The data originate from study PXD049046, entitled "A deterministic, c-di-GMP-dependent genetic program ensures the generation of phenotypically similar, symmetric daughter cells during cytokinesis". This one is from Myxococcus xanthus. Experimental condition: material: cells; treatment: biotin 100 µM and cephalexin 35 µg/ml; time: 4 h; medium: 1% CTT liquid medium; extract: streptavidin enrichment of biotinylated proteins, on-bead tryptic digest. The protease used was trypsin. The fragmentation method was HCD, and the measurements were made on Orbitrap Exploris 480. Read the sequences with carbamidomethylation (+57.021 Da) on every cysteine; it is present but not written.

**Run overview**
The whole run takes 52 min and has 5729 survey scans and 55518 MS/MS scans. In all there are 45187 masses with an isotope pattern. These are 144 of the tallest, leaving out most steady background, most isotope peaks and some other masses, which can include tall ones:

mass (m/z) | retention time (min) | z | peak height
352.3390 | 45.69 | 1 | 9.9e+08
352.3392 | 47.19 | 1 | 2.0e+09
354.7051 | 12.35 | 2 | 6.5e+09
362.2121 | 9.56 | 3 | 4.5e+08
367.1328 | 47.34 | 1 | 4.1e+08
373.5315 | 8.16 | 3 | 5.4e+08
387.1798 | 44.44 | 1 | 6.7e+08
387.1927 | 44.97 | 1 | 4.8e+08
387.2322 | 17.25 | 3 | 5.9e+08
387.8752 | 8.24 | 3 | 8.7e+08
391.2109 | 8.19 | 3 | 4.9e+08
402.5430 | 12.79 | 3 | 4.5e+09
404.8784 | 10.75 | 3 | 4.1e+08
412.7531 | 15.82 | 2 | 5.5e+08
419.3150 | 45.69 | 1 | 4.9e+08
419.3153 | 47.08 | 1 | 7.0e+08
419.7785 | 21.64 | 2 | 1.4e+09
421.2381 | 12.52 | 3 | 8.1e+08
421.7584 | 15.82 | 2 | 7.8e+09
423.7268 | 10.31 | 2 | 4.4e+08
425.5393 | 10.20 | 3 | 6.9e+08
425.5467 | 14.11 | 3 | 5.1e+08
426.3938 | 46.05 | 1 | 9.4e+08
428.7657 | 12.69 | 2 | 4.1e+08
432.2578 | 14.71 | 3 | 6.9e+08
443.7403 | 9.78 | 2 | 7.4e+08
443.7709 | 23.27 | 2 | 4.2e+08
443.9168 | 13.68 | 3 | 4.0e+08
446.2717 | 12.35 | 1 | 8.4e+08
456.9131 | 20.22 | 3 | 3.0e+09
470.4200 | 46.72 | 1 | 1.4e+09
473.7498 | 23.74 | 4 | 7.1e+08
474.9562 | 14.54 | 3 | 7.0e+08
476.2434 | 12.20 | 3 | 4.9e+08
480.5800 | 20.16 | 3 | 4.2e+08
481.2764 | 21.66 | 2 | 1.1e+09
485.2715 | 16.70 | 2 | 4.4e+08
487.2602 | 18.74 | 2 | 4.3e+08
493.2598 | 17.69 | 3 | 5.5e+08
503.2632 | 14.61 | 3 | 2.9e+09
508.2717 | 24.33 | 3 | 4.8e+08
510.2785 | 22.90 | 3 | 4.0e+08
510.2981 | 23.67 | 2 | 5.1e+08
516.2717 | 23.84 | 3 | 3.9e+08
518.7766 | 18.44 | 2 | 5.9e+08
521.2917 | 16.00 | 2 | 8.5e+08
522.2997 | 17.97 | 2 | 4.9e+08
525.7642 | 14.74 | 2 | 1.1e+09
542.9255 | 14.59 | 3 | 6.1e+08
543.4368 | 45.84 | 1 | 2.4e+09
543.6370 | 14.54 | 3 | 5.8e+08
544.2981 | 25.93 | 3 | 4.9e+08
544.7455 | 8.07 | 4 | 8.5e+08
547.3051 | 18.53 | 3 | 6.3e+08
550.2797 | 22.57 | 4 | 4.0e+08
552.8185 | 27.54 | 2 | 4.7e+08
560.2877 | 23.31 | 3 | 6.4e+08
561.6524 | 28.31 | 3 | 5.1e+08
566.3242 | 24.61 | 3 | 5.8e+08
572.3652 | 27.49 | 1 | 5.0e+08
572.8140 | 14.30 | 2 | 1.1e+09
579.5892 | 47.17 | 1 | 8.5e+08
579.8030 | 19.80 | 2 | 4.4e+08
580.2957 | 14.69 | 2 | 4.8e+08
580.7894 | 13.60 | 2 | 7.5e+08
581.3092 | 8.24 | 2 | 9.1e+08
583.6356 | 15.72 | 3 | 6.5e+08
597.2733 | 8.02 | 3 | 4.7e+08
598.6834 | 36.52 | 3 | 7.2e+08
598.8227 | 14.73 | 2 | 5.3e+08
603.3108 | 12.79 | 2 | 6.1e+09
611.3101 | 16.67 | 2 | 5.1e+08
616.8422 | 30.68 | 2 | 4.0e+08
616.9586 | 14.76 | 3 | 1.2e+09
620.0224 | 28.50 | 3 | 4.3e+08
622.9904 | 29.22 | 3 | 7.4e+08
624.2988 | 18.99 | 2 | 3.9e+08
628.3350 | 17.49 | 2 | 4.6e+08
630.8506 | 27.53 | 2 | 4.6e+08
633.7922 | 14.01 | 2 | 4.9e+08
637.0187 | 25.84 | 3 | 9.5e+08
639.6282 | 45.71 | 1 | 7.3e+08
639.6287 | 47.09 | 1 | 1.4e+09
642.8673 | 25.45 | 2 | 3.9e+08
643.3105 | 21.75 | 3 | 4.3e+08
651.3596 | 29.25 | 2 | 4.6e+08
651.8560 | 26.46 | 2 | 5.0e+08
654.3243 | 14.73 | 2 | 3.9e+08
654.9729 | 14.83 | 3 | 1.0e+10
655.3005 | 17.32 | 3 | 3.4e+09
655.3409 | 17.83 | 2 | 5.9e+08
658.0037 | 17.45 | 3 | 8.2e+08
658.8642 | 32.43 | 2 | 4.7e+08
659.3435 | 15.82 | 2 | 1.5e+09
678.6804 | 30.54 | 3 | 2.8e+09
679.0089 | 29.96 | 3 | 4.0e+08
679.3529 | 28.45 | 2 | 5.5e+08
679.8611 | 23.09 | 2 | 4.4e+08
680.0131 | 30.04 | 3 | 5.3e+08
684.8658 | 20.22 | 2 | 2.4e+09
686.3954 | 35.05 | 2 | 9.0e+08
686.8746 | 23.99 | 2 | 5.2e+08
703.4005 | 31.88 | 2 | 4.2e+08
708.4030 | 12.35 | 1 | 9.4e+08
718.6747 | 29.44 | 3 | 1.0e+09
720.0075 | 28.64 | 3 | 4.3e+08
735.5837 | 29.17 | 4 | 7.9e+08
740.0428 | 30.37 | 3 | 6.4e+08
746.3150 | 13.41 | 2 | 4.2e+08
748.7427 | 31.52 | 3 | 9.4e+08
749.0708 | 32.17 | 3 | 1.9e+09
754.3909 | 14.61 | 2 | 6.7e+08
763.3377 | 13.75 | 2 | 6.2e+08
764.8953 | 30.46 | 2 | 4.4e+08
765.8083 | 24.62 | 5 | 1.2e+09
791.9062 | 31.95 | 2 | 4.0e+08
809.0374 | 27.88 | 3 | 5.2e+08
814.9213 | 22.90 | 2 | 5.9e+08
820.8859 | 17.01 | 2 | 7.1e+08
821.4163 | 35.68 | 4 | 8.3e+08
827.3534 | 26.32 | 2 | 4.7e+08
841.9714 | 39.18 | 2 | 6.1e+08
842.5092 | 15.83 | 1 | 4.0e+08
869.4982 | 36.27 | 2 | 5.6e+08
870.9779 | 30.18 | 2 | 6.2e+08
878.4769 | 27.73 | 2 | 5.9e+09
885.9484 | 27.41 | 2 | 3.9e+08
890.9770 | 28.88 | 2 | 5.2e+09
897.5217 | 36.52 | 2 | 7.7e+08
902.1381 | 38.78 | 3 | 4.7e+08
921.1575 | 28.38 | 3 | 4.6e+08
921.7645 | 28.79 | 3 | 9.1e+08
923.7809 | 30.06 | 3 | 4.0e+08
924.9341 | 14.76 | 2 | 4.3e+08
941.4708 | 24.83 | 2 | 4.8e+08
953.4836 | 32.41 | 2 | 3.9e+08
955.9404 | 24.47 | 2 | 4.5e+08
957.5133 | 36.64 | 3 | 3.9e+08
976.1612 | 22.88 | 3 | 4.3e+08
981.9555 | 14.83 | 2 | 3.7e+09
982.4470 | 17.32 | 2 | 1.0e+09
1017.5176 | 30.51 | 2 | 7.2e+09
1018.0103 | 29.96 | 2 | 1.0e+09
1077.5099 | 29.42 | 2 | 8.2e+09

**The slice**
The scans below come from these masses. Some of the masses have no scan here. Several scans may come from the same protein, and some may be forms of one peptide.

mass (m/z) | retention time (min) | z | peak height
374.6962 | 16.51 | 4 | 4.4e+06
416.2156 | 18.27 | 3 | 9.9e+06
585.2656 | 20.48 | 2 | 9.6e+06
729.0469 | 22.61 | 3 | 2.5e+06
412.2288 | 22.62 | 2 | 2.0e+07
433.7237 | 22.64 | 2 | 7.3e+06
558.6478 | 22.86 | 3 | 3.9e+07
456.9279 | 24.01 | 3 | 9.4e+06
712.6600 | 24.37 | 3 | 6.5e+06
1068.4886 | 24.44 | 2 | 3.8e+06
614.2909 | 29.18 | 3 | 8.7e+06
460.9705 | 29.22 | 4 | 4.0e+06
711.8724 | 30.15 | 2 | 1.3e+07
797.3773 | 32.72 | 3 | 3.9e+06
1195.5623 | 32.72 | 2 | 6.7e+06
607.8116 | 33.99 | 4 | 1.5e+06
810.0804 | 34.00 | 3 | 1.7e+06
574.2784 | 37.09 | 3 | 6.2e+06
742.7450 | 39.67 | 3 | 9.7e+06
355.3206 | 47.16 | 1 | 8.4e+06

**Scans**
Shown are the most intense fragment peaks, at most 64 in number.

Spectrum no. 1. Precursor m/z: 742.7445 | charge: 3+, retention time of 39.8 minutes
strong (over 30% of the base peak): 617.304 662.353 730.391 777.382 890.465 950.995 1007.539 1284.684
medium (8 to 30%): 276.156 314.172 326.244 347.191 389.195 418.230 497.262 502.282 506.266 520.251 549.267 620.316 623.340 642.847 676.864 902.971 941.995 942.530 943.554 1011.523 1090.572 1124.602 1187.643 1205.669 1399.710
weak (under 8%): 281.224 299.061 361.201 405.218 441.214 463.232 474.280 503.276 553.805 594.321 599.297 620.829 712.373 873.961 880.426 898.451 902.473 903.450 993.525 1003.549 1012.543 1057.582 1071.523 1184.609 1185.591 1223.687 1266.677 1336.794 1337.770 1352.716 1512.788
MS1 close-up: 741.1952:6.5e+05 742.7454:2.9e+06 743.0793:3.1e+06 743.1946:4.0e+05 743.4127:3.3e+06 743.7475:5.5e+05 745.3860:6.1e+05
Marked peaks: 276.156 y(2), 326.244 b(3), 347.191 y(3), 389.195 y(7)^2, 418.230 y(4), 463.232 int PHLD, 502.282 y(9)^2, 549.267 y(5), 594.321 y(11)^2, 617.304 int PGPHLD, 623.340 int PPSLLD, 642.847 y(12)^2, 662.353 y(6), 777.382 y(7), 873.961 y(16)^2, 890.465 y(8), 902.473 y(17)^2, 902.971 y(17)^2 iso1, 941.995 y(18)-H2O^2, 942.530 b(9), 950.995 y(18)^2, 1003.549 y(9), 1007.539 y(19)^2, 1090.572 y(10), 1187.643 y(11), 1205.669 b(12)-H2O, 1223.687 b(12), 1266.677 y(12)-H2O, 1284.684 y(12), 1399.710 y(13), 1512.788 y(14)
Sequence: LVLPGPHLDPPSLLDLMAAEK
Posterior probability: 0.99
Next best: none in contention
Protein: Medium-chain fatty acid--CoA ligase (alkK, Q1CYM5)

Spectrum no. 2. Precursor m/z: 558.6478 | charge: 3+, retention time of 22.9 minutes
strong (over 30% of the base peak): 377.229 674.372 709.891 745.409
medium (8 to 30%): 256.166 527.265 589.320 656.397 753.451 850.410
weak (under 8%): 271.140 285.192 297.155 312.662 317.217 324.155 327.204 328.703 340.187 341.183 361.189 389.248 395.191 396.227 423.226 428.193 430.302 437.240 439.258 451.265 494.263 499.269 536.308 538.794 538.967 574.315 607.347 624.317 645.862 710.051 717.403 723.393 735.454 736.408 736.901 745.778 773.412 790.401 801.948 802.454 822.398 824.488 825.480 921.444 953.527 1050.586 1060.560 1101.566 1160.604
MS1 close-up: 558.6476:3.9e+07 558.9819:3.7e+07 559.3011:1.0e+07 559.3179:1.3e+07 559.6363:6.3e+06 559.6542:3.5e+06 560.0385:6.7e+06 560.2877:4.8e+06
Marked peaks: 256.166 b(3), 327.204 b(4), 389.248 y(3), 451.265 b(9)^2, 538.794 y(9)^2, 589.320 y(10)^2, 645.862 y(11)^2, 674.372 y(12)^2, 709.891 y(13)^2, 736.408 y(14)-H2O^2, 736.901 y(14)-NH3^2, 745.409 y(14)^2, 773.412 y(7), 801.948 y(15)^2, 802.454 y(15)^2 iso1, 1160.604 y(10)-NH3
Sequence: ALAAGITFRPASETIR
Posterior probability: 0.99
Next best: none in contention
Protein: NAD dependent epimerase/dehydratase family (MXAN_0533, Q1DEX1)
Probable co-eluting peptide: VPAQMPPEAPPELVAK/3 at m/z 558.64, with 317.217 y(3), 396.227 b(4), 430.302 y(4), 527.265 b(5), 624.317 b(6), 656.397 y(6), 753.451 y(7), 824.488 y(8), 850.410 b(8), 921.444 b(9), 953.527 y(9), 1050.586 y(10)

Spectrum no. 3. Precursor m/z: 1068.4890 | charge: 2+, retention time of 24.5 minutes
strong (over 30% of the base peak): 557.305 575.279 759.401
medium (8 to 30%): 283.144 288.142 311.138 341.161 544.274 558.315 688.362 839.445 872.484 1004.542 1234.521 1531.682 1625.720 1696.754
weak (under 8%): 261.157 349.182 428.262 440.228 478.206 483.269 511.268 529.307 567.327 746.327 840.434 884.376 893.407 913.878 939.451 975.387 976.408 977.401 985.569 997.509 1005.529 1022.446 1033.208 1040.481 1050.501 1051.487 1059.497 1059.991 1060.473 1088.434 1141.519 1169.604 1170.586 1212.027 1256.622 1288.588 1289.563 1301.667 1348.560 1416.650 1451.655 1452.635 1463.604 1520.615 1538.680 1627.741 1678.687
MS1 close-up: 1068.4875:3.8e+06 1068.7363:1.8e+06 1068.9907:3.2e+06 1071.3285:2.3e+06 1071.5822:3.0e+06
Marked peaks: 341.161 b(3), 440.228 b(4), 511.268 b(5), 567.327 y(4), 939.451 y(8), 1059.497 parent-H2O^2, 1059.991 parent-NH3^2, 1141.519 y(10), 1288.588 y(11), 1451.655 y(12), 1538.680 y(13), 1625.720 y(14), 1696.754 y(15)
Sequence: GPWVASSYFSDEGADRYTK
Posterior probability: 0.90
Next best: none in contention
Protein: Medium-chain fatty acid--CoA ligase (alkK, Q1CYM5)

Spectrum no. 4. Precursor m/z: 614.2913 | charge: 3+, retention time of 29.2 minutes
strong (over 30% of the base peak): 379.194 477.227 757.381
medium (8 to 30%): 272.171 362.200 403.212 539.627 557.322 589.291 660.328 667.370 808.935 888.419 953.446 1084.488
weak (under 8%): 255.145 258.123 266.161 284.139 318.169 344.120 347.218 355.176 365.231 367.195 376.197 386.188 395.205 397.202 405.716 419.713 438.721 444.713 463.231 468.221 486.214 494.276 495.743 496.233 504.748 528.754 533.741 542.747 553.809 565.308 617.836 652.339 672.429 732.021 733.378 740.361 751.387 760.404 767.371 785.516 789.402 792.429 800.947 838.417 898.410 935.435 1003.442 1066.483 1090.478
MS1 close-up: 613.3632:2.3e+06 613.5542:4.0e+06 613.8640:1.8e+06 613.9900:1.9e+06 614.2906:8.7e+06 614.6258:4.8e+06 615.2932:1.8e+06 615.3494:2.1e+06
Marked peaks: 255.145 y(2)-NH3, 258.123 int AW, 266.161 b(2), 272.171 y(2), 347.218 b(3)-H2O, 355.176 int PAW, 365.231 b(3), 367.195 b(6)-H2O^2, 376.197 b(6)^2, 379.194 y(6)^2, 386.188 y(3)-NH3, 403.212 y(3), 419.713 b(7)^2, 444.713 y(7)^2, 468.221 b(8)-H2O^2, 477.227 b(8)^2, 486.214 int MPAW, 494.276 b(4), 533.741 b(9)-H2O^2, 542.747 b(9)^2, 565.308 b(5), 589.291 y(4), 660.328 y(5), 733.378 b(6)-H2O, 740.361 y(6)-NH3, 751.387 b(6), 757.381 y(6), 838.417 b(7), 888.419 y(7), 935.435 b(8)-H2O, 953.446 b(8), 1003.442 y(8), 1066.483 b(9)-H2O, 1084.488 b(9), 1090.478 y(9)
Sequence: HKVEAWSDMPAWMPR
Posterior probability: 0.99
Next best: none in contention
Protein: NAD dependent epimerase/dehydratase family (MXAN_0533, Q1DEX1)

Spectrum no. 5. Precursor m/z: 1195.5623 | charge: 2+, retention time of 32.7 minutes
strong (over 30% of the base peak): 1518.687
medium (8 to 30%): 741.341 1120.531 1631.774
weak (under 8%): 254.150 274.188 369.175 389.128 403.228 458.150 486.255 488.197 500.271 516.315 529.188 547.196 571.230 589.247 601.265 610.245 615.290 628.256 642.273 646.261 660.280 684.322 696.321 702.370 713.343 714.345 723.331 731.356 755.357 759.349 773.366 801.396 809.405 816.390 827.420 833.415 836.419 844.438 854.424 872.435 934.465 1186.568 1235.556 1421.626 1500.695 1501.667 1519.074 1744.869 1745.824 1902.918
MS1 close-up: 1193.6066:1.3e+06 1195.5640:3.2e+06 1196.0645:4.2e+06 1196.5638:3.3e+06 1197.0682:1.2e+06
Marked peaks: 274.188 y(2), 389.128 int ASDD, 403.228 y(3), 488.197 b(5), 516.315 y(4), 628.256 b(7)-H2O, 646.261 b(7), 702.370 y(6), 731.356 a(8), 741.341 b(8)-H2O, 759.349 b(8), 816.390 y(14)^2, 833.415 y(7), 844.438 a(9), 854.424 b(9)-H2O, 872.435 b(9), 934.465 y(8), 1120.531 y(10), 1186.568 parent-H2O^2, 1235.556 y(11), 1421.626 y(12), 1500.695 y(13)-H2O, 1501.667 y(13)-NH3, 1518.687 y(13), 1631.774 y(14), 1744.869 y(15), 1902.918 y(17)
Sequence: VASDDGTLLPWDGETMGELEVR
Posterior probability: 0.99
Next best: none in contention
Protein: Medium-chain fatty acid--CoA ligase (alkK, Q1CYM5)

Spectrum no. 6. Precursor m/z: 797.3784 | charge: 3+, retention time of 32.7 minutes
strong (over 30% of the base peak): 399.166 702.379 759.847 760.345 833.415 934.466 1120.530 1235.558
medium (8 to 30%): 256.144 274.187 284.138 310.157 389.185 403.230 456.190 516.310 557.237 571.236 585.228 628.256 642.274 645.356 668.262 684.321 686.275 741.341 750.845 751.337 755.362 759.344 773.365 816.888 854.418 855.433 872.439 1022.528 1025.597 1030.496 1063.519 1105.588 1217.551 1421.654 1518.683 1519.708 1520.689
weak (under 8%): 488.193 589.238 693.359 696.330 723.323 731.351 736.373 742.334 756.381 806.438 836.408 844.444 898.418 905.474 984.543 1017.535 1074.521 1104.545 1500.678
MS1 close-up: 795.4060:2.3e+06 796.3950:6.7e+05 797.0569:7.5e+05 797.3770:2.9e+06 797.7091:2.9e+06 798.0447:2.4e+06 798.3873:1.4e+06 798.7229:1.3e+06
The same neutral mass as scan 5, in a different charge state and at about the same time. Recurring here: scan 5's y(4), y(6), y(7), y(8), y(10), y(11), y(12) and y(13).
Marked peaks: 256.144 int PW-CO, 274.187 y(2), 284.138 int PW, 399.166 int PWD, 403.230 y(3), 456.190 int PWDG, 488.193 b(5), 516.310 y(4), 585.228 int PWDGE, 628.256 b(7)-H2O, 645.356 y(5), 686.275 int PWDGET, 702.379 y(6), 741.341 b(8)-H2O, 750.845 y(13)-H2O^2, 751.337 y(13)-NH3^2, 759.344 b(8), 759.847 y(13)^2, 760.345 y(13)^2 iso1, 833.415 y(7), 844.444 a(9), 854.418 b(9)-H2O, 872.439 b(9), 934.466 y(8), 1063.519 y(9), 1120.530 y(10), 1217.551 y(11)-H2O, 1235.558 y(11), 1421.654 y(12), 1500.678 y(13)-H2O, 1518.683 y(13)
Sequence: VASDDGTLLPWDGETMGELEVR
Posterior probability: 0.99
Next best: none in contention
Protein: Medium-chain fatty acid--CoA ligase (alkK, Q1CYM5)

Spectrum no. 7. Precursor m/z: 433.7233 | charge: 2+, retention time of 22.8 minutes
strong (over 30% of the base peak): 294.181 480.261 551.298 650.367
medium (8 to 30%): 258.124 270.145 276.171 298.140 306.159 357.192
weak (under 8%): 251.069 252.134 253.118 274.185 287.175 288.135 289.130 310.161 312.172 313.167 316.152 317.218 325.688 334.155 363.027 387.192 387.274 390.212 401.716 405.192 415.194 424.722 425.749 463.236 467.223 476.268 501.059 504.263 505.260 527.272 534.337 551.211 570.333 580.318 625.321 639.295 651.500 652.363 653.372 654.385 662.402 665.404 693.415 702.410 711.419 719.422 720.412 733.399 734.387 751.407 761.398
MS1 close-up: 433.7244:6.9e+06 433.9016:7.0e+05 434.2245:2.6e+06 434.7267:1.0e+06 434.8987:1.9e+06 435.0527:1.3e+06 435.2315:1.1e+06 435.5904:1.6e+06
Marked peaks: 258.124 int AW, 276.171 y(2)-H2O, 294.181 y(2), 298.140 b(3)-H2O, 306.159 int WF-CO, 316.152 b(3), 325.688 y(5)^2, 334.155 int WF, 357.192 int VAW, 387.192 b(4), 405.192 int AWF, 424.722 parent-H2O^2, 463.236 y(3)-NH3, 480.261 y(3), 504.263 int VAWF, 551.298 y(4), 650.367 y(5), 733.399 y(6)-H2O, 734.387 y(6)-NH3, 751.407 y(6)
Sequence: DTVAWFK
Posterior probability: 0.99
Next best: none in contention
Protein: NAD dependent epimerase/dehydratase family (MXAN_0533, Q1DEX1)

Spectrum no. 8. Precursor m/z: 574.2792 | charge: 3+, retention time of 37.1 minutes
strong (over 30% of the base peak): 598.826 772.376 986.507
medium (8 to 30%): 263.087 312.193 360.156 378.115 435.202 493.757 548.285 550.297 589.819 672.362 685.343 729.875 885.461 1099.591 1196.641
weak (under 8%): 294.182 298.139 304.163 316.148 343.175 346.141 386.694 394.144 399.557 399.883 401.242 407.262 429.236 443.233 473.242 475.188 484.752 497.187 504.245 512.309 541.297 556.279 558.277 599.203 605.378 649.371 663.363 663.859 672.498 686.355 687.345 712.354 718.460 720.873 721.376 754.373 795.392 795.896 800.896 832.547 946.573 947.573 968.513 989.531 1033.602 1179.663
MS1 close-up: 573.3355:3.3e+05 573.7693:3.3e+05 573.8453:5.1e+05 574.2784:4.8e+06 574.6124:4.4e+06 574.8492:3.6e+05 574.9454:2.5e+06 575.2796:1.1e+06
Marked peaks: 263.087 b(2), 294.182 int PLT-H2O, 304.163 y(2), 312.193 int PLT, 343.175 y(5)^2, 360.156 int DFP, 378.115 b(3), 386.694 y(6)^2, 394.144 int MDF, 435.202 y(3), 443.233 y(7)^2, 473.242 int DFPL, 484.752 y(8)-H2O^2, 493.757 y(8)^2, 512.309 int PLTLS, 541.297 y(9)-H2O^2, 548.285 y(4), 550.297 y(9)^2, 589.819 y(10)-H2O^2, 598.826 y(10)^2, 672.362 y(11)^2, 685.343 y(5), 720.873 y(12)-H2O^2, 721.376 y(12)-H2O^2 iso1, 729.875 y(12)^2, 754.373 y(6)-H2O, 772.376 y(6), 795.392 y(13)^2, 795.896 y(13)^2 iso1, 885.461 y(7), 986.507 y(8), 1099.591 y(9), 1196.641 y(10)
Sequence: MMDFPLTLSHLMER
Posterior probability: 0.99
Next best: none in contention
Protein: Medium-chain fatty acid--CoA ligase (alkK, Q1CYM5)
Probable co-eluting peptide: LSDLLFVLAR/2 at m/z 573.85, with 316.148 b(3), 429.236 b(4), 605.378 y(5), 718.460 y(6), 946.573 y(8), 1033.602 y(9)

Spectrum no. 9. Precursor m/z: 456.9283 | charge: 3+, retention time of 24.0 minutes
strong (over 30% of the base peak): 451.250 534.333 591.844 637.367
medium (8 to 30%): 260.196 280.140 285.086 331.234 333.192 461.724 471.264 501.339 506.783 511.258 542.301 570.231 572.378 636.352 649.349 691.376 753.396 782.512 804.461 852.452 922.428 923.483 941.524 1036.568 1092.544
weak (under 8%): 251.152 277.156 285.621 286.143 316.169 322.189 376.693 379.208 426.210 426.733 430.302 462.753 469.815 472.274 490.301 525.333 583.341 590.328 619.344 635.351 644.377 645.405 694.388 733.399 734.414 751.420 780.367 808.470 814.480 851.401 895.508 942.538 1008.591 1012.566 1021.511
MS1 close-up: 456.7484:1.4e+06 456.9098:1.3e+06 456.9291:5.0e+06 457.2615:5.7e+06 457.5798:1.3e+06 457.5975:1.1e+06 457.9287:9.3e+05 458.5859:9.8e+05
Marked peaks: 260.196 y(2), 285.621 b(4)-NH3^2, 331.234 y(3), 426.210 b(7)-NH3^2, 430.302 y(4), 451.250 parent-NH3^3, 461.724 b(8)-NH3^2, 469.815 y(9)^2, 501.339 y(5), 511.258 b(9)-NH3^2, 534.333 y(10)^2, 570.231 b(4)-NH3, 572.378 y(6), 591.844 y(11)^2, 780.367 b(6)-NH3, 782.512 y(8), 851.401 b(7)-NH3, 1021.511 b(9)-NH3, 1092.544 b(10)-NH3
Sequence: WDERPLAAVALK
Posterior probability: 0.90
Next best: none in contention
Protein: Medium-chain fatty acid--CoA ligase (alkK, Q1CYM5)
Probable co-eluting peptide: ADVAAHITGTVWK/3 at m/z 456.91, with 333.192 y(2), 590.328 y(5), 691.376 y(6), 804.461 y(7), 941.524 y(8)

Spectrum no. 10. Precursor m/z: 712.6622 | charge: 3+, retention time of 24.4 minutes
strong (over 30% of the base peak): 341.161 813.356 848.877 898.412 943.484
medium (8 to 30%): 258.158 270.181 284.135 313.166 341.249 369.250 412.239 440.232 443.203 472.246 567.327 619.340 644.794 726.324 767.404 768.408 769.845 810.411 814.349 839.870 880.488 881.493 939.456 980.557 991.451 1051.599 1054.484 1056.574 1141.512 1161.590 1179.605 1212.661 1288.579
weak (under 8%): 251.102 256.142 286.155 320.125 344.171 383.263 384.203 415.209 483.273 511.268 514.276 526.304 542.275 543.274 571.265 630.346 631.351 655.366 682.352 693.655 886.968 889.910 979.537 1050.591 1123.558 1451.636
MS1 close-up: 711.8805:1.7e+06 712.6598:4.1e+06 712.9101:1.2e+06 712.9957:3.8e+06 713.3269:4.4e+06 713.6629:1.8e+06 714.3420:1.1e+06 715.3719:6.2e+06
Same neutral mass as scan 3, in a different charge state and at about the same time. The peaks in common include that scan's b(3), b(4), b(5), y(4), y(8), y(10), y(11) and y(12).
Marked peaks: 251.102 int SY, 286.155 int WV, 313.166 a(3), 341.161 b(3), 440.232 b(4), 483.273 a(5), 511.268 b(5), 567.327 y(4), 571.265 y(10)^2, 644.794 y(11)^2, 682.352 y(5), 693.655 y(18)^3, 726.324 y(12)^2, 769.845 y(13)^2, 810.411 y(7), 813.356 y(14)^2, 839.870 y(15)-H2O^2, 848.877 y(15)^2, 889.910 y(16)-NH3^2, 898.412 y(16)^2, 939.456 y(8), 991.451 y(17)^2, 1054.484 y(9), 1141.512 y(10), 1288.579 y(11), 1451.636 y(12)
Sequence: GPWVASSYFSDEGADRYTK
Posterior probability: 0.99
Next best: none in contention
Protein: Medium-chain fatty acid--CoA ligase (alkK, Q1CYM5)

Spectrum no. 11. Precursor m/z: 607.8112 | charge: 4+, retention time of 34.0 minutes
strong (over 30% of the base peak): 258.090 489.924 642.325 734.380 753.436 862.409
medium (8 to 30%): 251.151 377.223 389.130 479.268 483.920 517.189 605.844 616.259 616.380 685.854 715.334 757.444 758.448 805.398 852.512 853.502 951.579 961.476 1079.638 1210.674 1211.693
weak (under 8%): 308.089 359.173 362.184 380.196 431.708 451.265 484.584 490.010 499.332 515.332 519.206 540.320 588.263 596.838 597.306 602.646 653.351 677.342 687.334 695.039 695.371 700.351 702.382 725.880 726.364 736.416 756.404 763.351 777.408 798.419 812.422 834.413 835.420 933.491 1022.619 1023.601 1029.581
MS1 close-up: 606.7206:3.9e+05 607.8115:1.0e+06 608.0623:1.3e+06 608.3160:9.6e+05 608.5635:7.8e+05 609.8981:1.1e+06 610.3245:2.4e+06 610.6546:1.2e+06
Marked peaks: 251.151 b(2), 258.090 int PC, 359.173 int MGAV, 362.184 b(3)-H2O, 377.223 y(6)^2, 380.196 b(3), 389.130 int PCM, 431.708 b(7)^2, 451.265 a(4), 479.268 b(4), 489.924 y(13)^3, 515.332 y(4), 517.189 int PCMGA, 540.320 y(10)^2, 596.838 y(11)-H2O^2, 605.844 y(11)^2, 616.259 int PCMGAV, 616.380 y(5), 642.325 b(5), 677.342 y(12)-NH3^2, 685.854 y(12)^2, 725.880 y(13)-NH3^2, 734.380 y(13)^2, 736.416 y(6)-NH3, 753.436 y(6), 805.398 b(6), 812.422 y(15)^2, 834.413 a(7), 835.420 a(7) iso1, 852.512 y(7), 862.409 b(7), 951.579 y(8), 961.476 b(8), 1022.619 y(9), 1079.638 y(10), 1210.674 y(11)
Sequence: HLEVYYGVPCMGAVVHTLNLR
Posterior probability: 0.99
Next best: none in contention
Protein: Medium-chain fatty acid--CoA ligase (alkK, Q1CYM5)

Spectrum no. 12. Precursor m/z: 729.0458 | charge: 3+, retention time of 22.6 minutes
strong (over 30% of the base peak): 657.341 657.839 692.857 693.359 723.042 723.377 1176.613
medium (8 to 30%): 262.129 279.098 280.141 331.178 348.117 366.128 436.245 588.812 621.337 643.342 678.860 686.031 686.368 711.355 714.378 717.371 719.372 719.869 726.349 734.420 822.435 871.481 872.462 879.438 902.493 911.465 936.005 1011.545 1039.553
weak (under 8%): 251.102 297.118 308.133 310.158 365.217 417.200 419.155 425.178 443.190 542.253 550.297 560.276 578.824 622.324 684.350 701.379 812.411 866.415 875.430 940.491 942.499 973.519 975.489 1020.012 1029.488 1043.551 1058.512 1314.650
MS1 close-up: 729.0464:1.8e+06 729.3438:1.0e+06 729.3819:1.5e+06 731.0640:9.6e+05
Marked peaks: 297.118 b(3)-H2O, 365.217 y(3), 425.178 b(4)-H2O, 436.245 y(8)^2, 443.190 b(4), 542.253 b(5), 550.297 y(5), 578.824 y(11)^2, 621.337 y(6), 622.324 b(11)^2, 643.342 y(12)^2, 657.839 b(12)^2, 686.031 y(19)^3, 686.368 y(19)^3 iso1, 723.042 parent-H2O^3, 723.377 parent-NH3^3, 726.349 b(13)^2, 734.420 y(7), 822.435 y(15)^2, 871.481 y(8), 936.005 y(17)^2, 942.499 y(9), 975.489 b(18)-H2O^2, 1020.012 b(19)^2, 1029.488 b(9), 1043.551 y(10), 1314.650 b(12)
Sequence: EGQQVTKEELTAHLAGQFAK
Posterior probability: 0.99
Next best: none in contention
Protein: Medium-chain fatty acid--CoA ligase (alkK, Q1CYM5)

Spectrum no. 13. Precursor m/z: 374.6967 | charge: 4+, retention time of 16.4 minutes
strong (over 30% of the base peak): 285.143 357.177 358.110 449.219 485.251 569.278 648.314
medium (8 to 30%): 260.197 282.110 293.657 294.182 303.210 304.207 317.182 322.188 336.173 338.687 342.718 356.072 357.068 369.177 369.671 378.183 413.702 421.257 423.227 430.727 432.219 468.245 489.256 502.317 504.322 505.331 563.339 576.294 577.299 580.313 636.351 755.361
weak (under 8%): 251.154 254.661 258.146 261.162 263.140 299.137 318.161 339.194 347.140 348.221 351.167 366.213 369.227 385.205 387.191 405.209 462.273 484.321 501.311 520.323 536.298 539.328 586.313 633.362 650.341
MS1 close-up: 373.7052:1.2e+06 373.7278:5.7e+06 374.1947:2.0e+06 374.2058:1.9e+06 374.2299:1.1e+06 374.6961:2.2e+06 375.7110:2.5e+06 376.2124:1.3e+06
Marked peaks: 258.146 b(2), 285.143 y(4)^2, 369.177 b(3)-H2O, 369.671 y(5)-NH3^2, 378.183 y(5)^2, 387.191 b(3), 413.702 y(6)^2, 432.219 y(3), 449.219 y(7)^2, 468.245 b(4)-H2O, 569.278 y(4), 755.361 y(5)
Sequence: EKEVLAAWHQER
Posterior probability: 0.99
Next best: none in contention
Protein: NAD dependent epimerase/dehydratase family (MXAN_0533, Q1DEX1)

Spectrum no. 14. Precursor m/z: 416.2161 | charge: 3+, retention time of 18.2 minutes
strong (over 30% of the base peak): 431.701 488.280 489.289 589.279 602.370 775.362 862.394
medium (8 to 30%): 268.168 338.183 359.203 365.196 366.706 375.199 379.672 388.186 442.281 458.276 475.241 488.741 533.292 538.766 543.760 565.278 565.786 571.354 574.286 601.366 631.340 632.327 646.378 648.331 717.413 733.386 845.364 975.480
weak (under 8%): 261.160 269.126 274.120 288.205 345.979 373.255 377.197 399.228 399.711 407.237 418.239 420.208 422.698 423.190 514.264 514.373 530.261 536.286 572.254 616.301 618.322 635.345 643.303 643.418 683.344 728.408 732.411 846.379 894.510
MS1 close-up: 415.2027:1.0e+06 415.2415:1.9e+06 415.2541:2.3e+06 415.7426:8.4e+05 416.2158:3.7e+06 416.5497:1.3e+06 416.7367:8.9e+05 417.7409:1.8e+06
Marked peaks: 274.120 int SW, 338.183 y(2), 379.672 y(5)-NH3^2, 388.186 y(5)^2, 422.698 y(6)-H2O^2, 423.190 y(6)-NH3^2, 431.701 y(6)^2, 475.241 y(3), 538.766 y(8)^2, 565.278 y(9)-H2O^2, 572.254 y(4)-NH3, 574.286 y(9)^2, 589.279 y(4), 775.362 y(5), 845.364 y(6)-NH3, 862.394 y(6), 975.480 y(7)
Sequence: VATLSWNHYR
Posterior probability: 0.99
Next best: none in contention
Protein: Medium-chain fatty acid--CoA ligase (alkK, Q1CYM5)

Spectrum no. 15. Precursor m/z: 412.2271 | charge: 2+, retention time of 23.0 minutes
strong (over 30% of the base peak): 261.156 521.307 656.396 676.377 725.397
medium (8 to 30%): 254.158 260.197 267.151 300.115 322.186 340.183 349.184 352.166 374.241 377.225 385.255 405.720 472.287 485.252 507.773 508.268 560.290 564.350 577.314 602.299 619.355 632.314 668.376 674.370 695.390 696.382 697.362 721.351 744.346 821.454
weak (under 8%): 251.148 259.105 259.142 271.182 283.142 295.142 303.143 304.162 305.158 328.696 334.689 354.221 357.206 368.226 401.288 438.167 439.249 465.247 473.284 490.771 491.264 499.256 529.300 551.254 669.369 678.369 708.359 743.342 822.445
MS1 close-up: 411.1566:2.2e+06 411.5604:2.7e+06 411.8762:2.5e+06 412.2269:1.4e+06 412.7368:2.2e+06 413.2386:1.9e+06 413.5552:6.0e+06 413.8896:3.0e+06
Marked peaks: 352.166 b(3), 368.226 y(3)-NH3, 385.255 y(3), 472.287 y(4), 619.355 y(5), 676.377 y(6)
Sequence: FGFSPLR
Posterior probability: 0.75
Next best: none in contention
Protein: Cation acetate symporter (BHS09_29285, A0AAE6G4R2), if the peptide is right
Probable co-eluting peptide: VGFFLNK/2 at m/z 412.74, with 261.156 y(2), 374.241 y(3), 521.307 y(4), 668.376 y(5), 725.397 y(6)

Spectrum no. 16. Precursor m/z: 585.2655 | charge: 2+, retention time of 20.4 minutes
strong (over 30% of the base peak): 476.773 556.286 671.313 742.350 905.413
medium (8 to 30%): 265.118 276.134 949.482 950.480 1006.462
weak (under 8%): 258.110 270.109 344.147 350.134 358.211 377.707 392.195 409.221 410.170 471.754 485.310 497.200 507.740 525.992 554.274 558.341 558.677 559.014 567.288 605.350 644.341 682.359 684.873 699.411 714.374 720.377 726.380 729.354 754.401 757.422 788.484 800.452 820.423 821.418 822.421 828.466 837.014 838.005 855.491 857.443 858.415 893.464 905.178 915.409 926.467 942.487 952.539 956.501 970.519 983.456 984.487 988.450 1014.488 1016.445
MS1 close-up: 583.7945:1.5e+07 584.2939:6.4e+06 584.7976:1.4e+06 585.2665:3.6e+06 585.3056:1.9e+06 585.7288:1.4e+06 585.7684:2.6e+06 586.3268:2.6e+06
Marked peaks: 265.118 b(2), 350.134 int YAD, 392.195 y(3)-NH3, 409.221 y(3), 410.170 b(3)-H2O, 497.200 int YADF, 556.286 y(4), 671.313 y(5), 742.350 y(6), 905.413 y(7), 988.450 y(8)-H2O, 1006.462 y(8)
Sequence: YTYADFYAR
Posterior probability: 0.99
Next best: none in contention
Protein: Medium-chain fatty acid--CoA ligase (alkK, Q1CYM5)

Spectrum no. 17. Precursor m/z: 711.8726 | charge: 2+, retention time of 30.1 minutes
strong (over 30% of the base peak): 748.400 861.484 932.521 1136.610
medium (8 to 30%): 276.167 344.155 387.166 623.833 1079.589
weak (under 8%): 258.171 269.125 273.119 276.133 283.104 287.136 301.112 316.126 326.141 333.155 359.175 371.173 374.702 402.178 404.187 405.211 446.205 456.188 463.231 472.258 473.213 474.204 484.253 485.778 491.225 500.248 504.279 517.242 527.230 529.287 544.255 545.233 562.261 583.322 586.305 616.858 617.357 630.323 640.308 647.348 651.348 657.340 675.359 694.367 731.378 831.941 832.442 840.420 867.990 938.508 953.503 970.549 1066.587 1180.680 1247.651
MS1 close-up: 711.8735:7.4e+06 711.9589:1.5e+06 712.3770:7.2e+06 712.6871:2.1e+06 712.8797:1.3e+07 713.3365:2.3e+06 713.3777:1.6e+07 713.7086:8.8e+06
Marked peaks: 269.125 b(3)-H2O, 273.119 int SQG, 276.133 int GFA, 276.167 y(2), 287.136 b(3), 333.155 int QGF, 344.155 b(4), 374.702 y(6)^2, 405.211 y(3), 463.231 a(5), 473.213 b(5)-H2O, 474.204 b(5)-NH3, 491.225 b(5), 504.279 y(4), 544.255 b(6)-H2O, 545.233 b(6)-NH3, 562.261 b(6), 623.833 y(11)-H2O^2, 651.348 y(5), 657.340 b(7)-H2O, 731.378 y(6)-NH3, 748.400 y(6), 861.484 y(7), 932.521 y(8), 1079.589 y(9), 1136.610 y(10), 1247.651 y(11)-NH3
Sequence: ASQGFALPFVETR
Posterior probability: 0.99
Next best: none in contention
Protein: Medium-chain fatty acid--CoA ligase (alkK, Q1CYM5)

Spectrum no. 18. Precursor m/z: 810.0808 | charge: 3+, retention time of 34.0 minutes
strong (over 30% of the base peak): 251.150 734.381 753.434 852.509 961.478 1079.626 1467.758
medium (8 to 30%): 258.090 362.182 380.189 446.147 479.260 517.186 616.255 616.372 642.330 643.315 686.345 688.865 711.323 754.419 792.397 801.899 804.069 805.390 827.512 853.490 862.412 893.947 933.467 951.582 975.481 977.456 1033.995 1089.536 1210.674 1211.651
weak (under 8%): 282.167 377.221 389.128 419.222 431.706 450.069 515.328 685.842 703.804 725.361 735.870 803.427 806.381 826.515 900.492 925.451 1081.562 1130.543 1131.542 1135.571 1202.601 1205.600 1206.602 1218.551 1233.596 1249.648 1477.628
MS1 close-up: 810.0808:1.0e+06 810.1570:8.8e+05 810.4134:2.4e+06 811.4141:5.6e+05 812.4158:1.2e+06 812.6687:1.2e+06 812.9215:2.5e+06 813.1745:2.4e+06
Same neutral mass as scan 11, at another charge and at about the same time. Shared peaks include that scan's y(6), y(6)^2, y(7), y(8), y(10), y(11), y(12)^2 and y(13)^2.
Marked peaks: 251.150 b(2), 258.090 int PC, 362.182 b(3)-H2O, 377.221 y(6)^2, 380.189 b(3), 389.128 int PCM, 431.706 b(7)^2, 479.260 b(4), 515.328 y(4), 517.186 int PCMGA, 616.255 int PCMGAV, 616.372 y(5), 642.330 b(5), 685.842 y(12)^2, 686.345 y(12)^2 iso1, 703.804 b(12)^2, 734.381 y(13)^2, 753.434 y(6), 803.427 y(15)-H2O^2, 804.069 parent-H2O^3, 805.390 b(6), 852.509 y(7), 862.412 b(7), 893.947 y(16)^2, 951.582 y(8), 961.478 b(8), 975.481 y(17)^2, 1079.626 y(10), 1089.536 y(19)^2, 1210.674 y(11), 1218.551 b(10), 1467.758 y(13)
Sequence: HLEVYYGVPCMGAVVHTLNLR
Posterior probability: 0.99
Next best: none in contention
Protein: Medium-chain fatty acid--CoA ligase (alkK, Q1CYM5)

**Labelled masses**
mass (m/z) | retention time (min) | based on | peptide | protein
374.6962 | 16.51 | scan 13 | EKEVLAAWHQER | NAD dependent epimerase/dehydratase family (Q1DEX1)
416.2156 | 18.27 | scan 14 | VATLSWNHYR | alkK
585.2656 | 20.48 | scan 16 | YTYADFYAR | alkK
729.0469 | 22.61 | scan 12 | EGQQVTKEELTAHLAGQFAK | alkK
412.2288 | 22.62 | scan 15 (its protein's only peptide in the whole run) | FGFSPLR (uncertain) | Cation acetate symporter (A0AAE6G4R2), if the peptide is right (rests on one peptide)
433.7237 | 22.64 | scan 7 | DTVAWFK | NAD dependent epimerase/dehydratase family (Q1DEX1)
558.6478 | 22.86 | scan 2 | ALAAGITFRPASETIR | NAD dependent epimerase/dehydratase family (Q1DEX1)
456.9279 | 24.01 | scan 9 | WDERPLAAVALK | alkK
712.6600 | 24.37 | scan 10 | GPWVASSYFSDEGADRYTK | alkK
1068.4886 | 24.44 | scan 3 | GPWVASSYFSDEGADRYTK | alkK
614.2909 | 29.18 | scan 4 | HKVEAWSDMPAWMPR | NAD dependent epimerase/dehydratase family (Q1DEX1)
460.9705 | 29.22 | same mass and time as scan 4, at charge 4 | HKVEAWSDMPAWMPR | NAD dependent epimerase/dehydratase family (Q1DEX1)
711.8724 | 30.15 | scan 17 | ASQGFALPFVETR | alkK
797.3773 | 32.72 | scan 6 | VASDDGTLLPWDGETMGELEVR | alkK
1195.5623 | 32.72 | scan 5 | VASDDGTLLPWDGETMGELEVR | alkK
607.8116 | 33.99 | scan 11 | HLEVYYGVPCMGAVVHTLNLR | alkK
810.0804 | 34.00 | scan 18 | HLEVYYGVPCMGAVVHTLNLR | alkK
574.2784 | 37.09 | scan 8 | MMDFPLTLSHLMER | alkK
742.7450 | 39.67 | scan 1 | LVLPGPHLDPPSLLDLMAAEK | alkK
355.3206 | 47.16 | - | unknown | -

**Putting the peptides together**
- Scans 1, 3, 5, 6, 8, 9, 10, 11, 12, 14, 16, 17 and 18: 10 peptides of Medium-chain fatty acid--CoA ligase (alkK, Q1CYM5). These scans cover residues 6-19, 41-49, 68-98, 245-265, 356-409 and 472-503 of its 547 residues.
- Scans 2, 4, 7 and 13: 4 peptides of NAD dependent epimerase/dehydratase family (MXAN_0533, Q1DEX1). These scans cover residues 304-318, 333-355 and 374-385 of its 391 residues.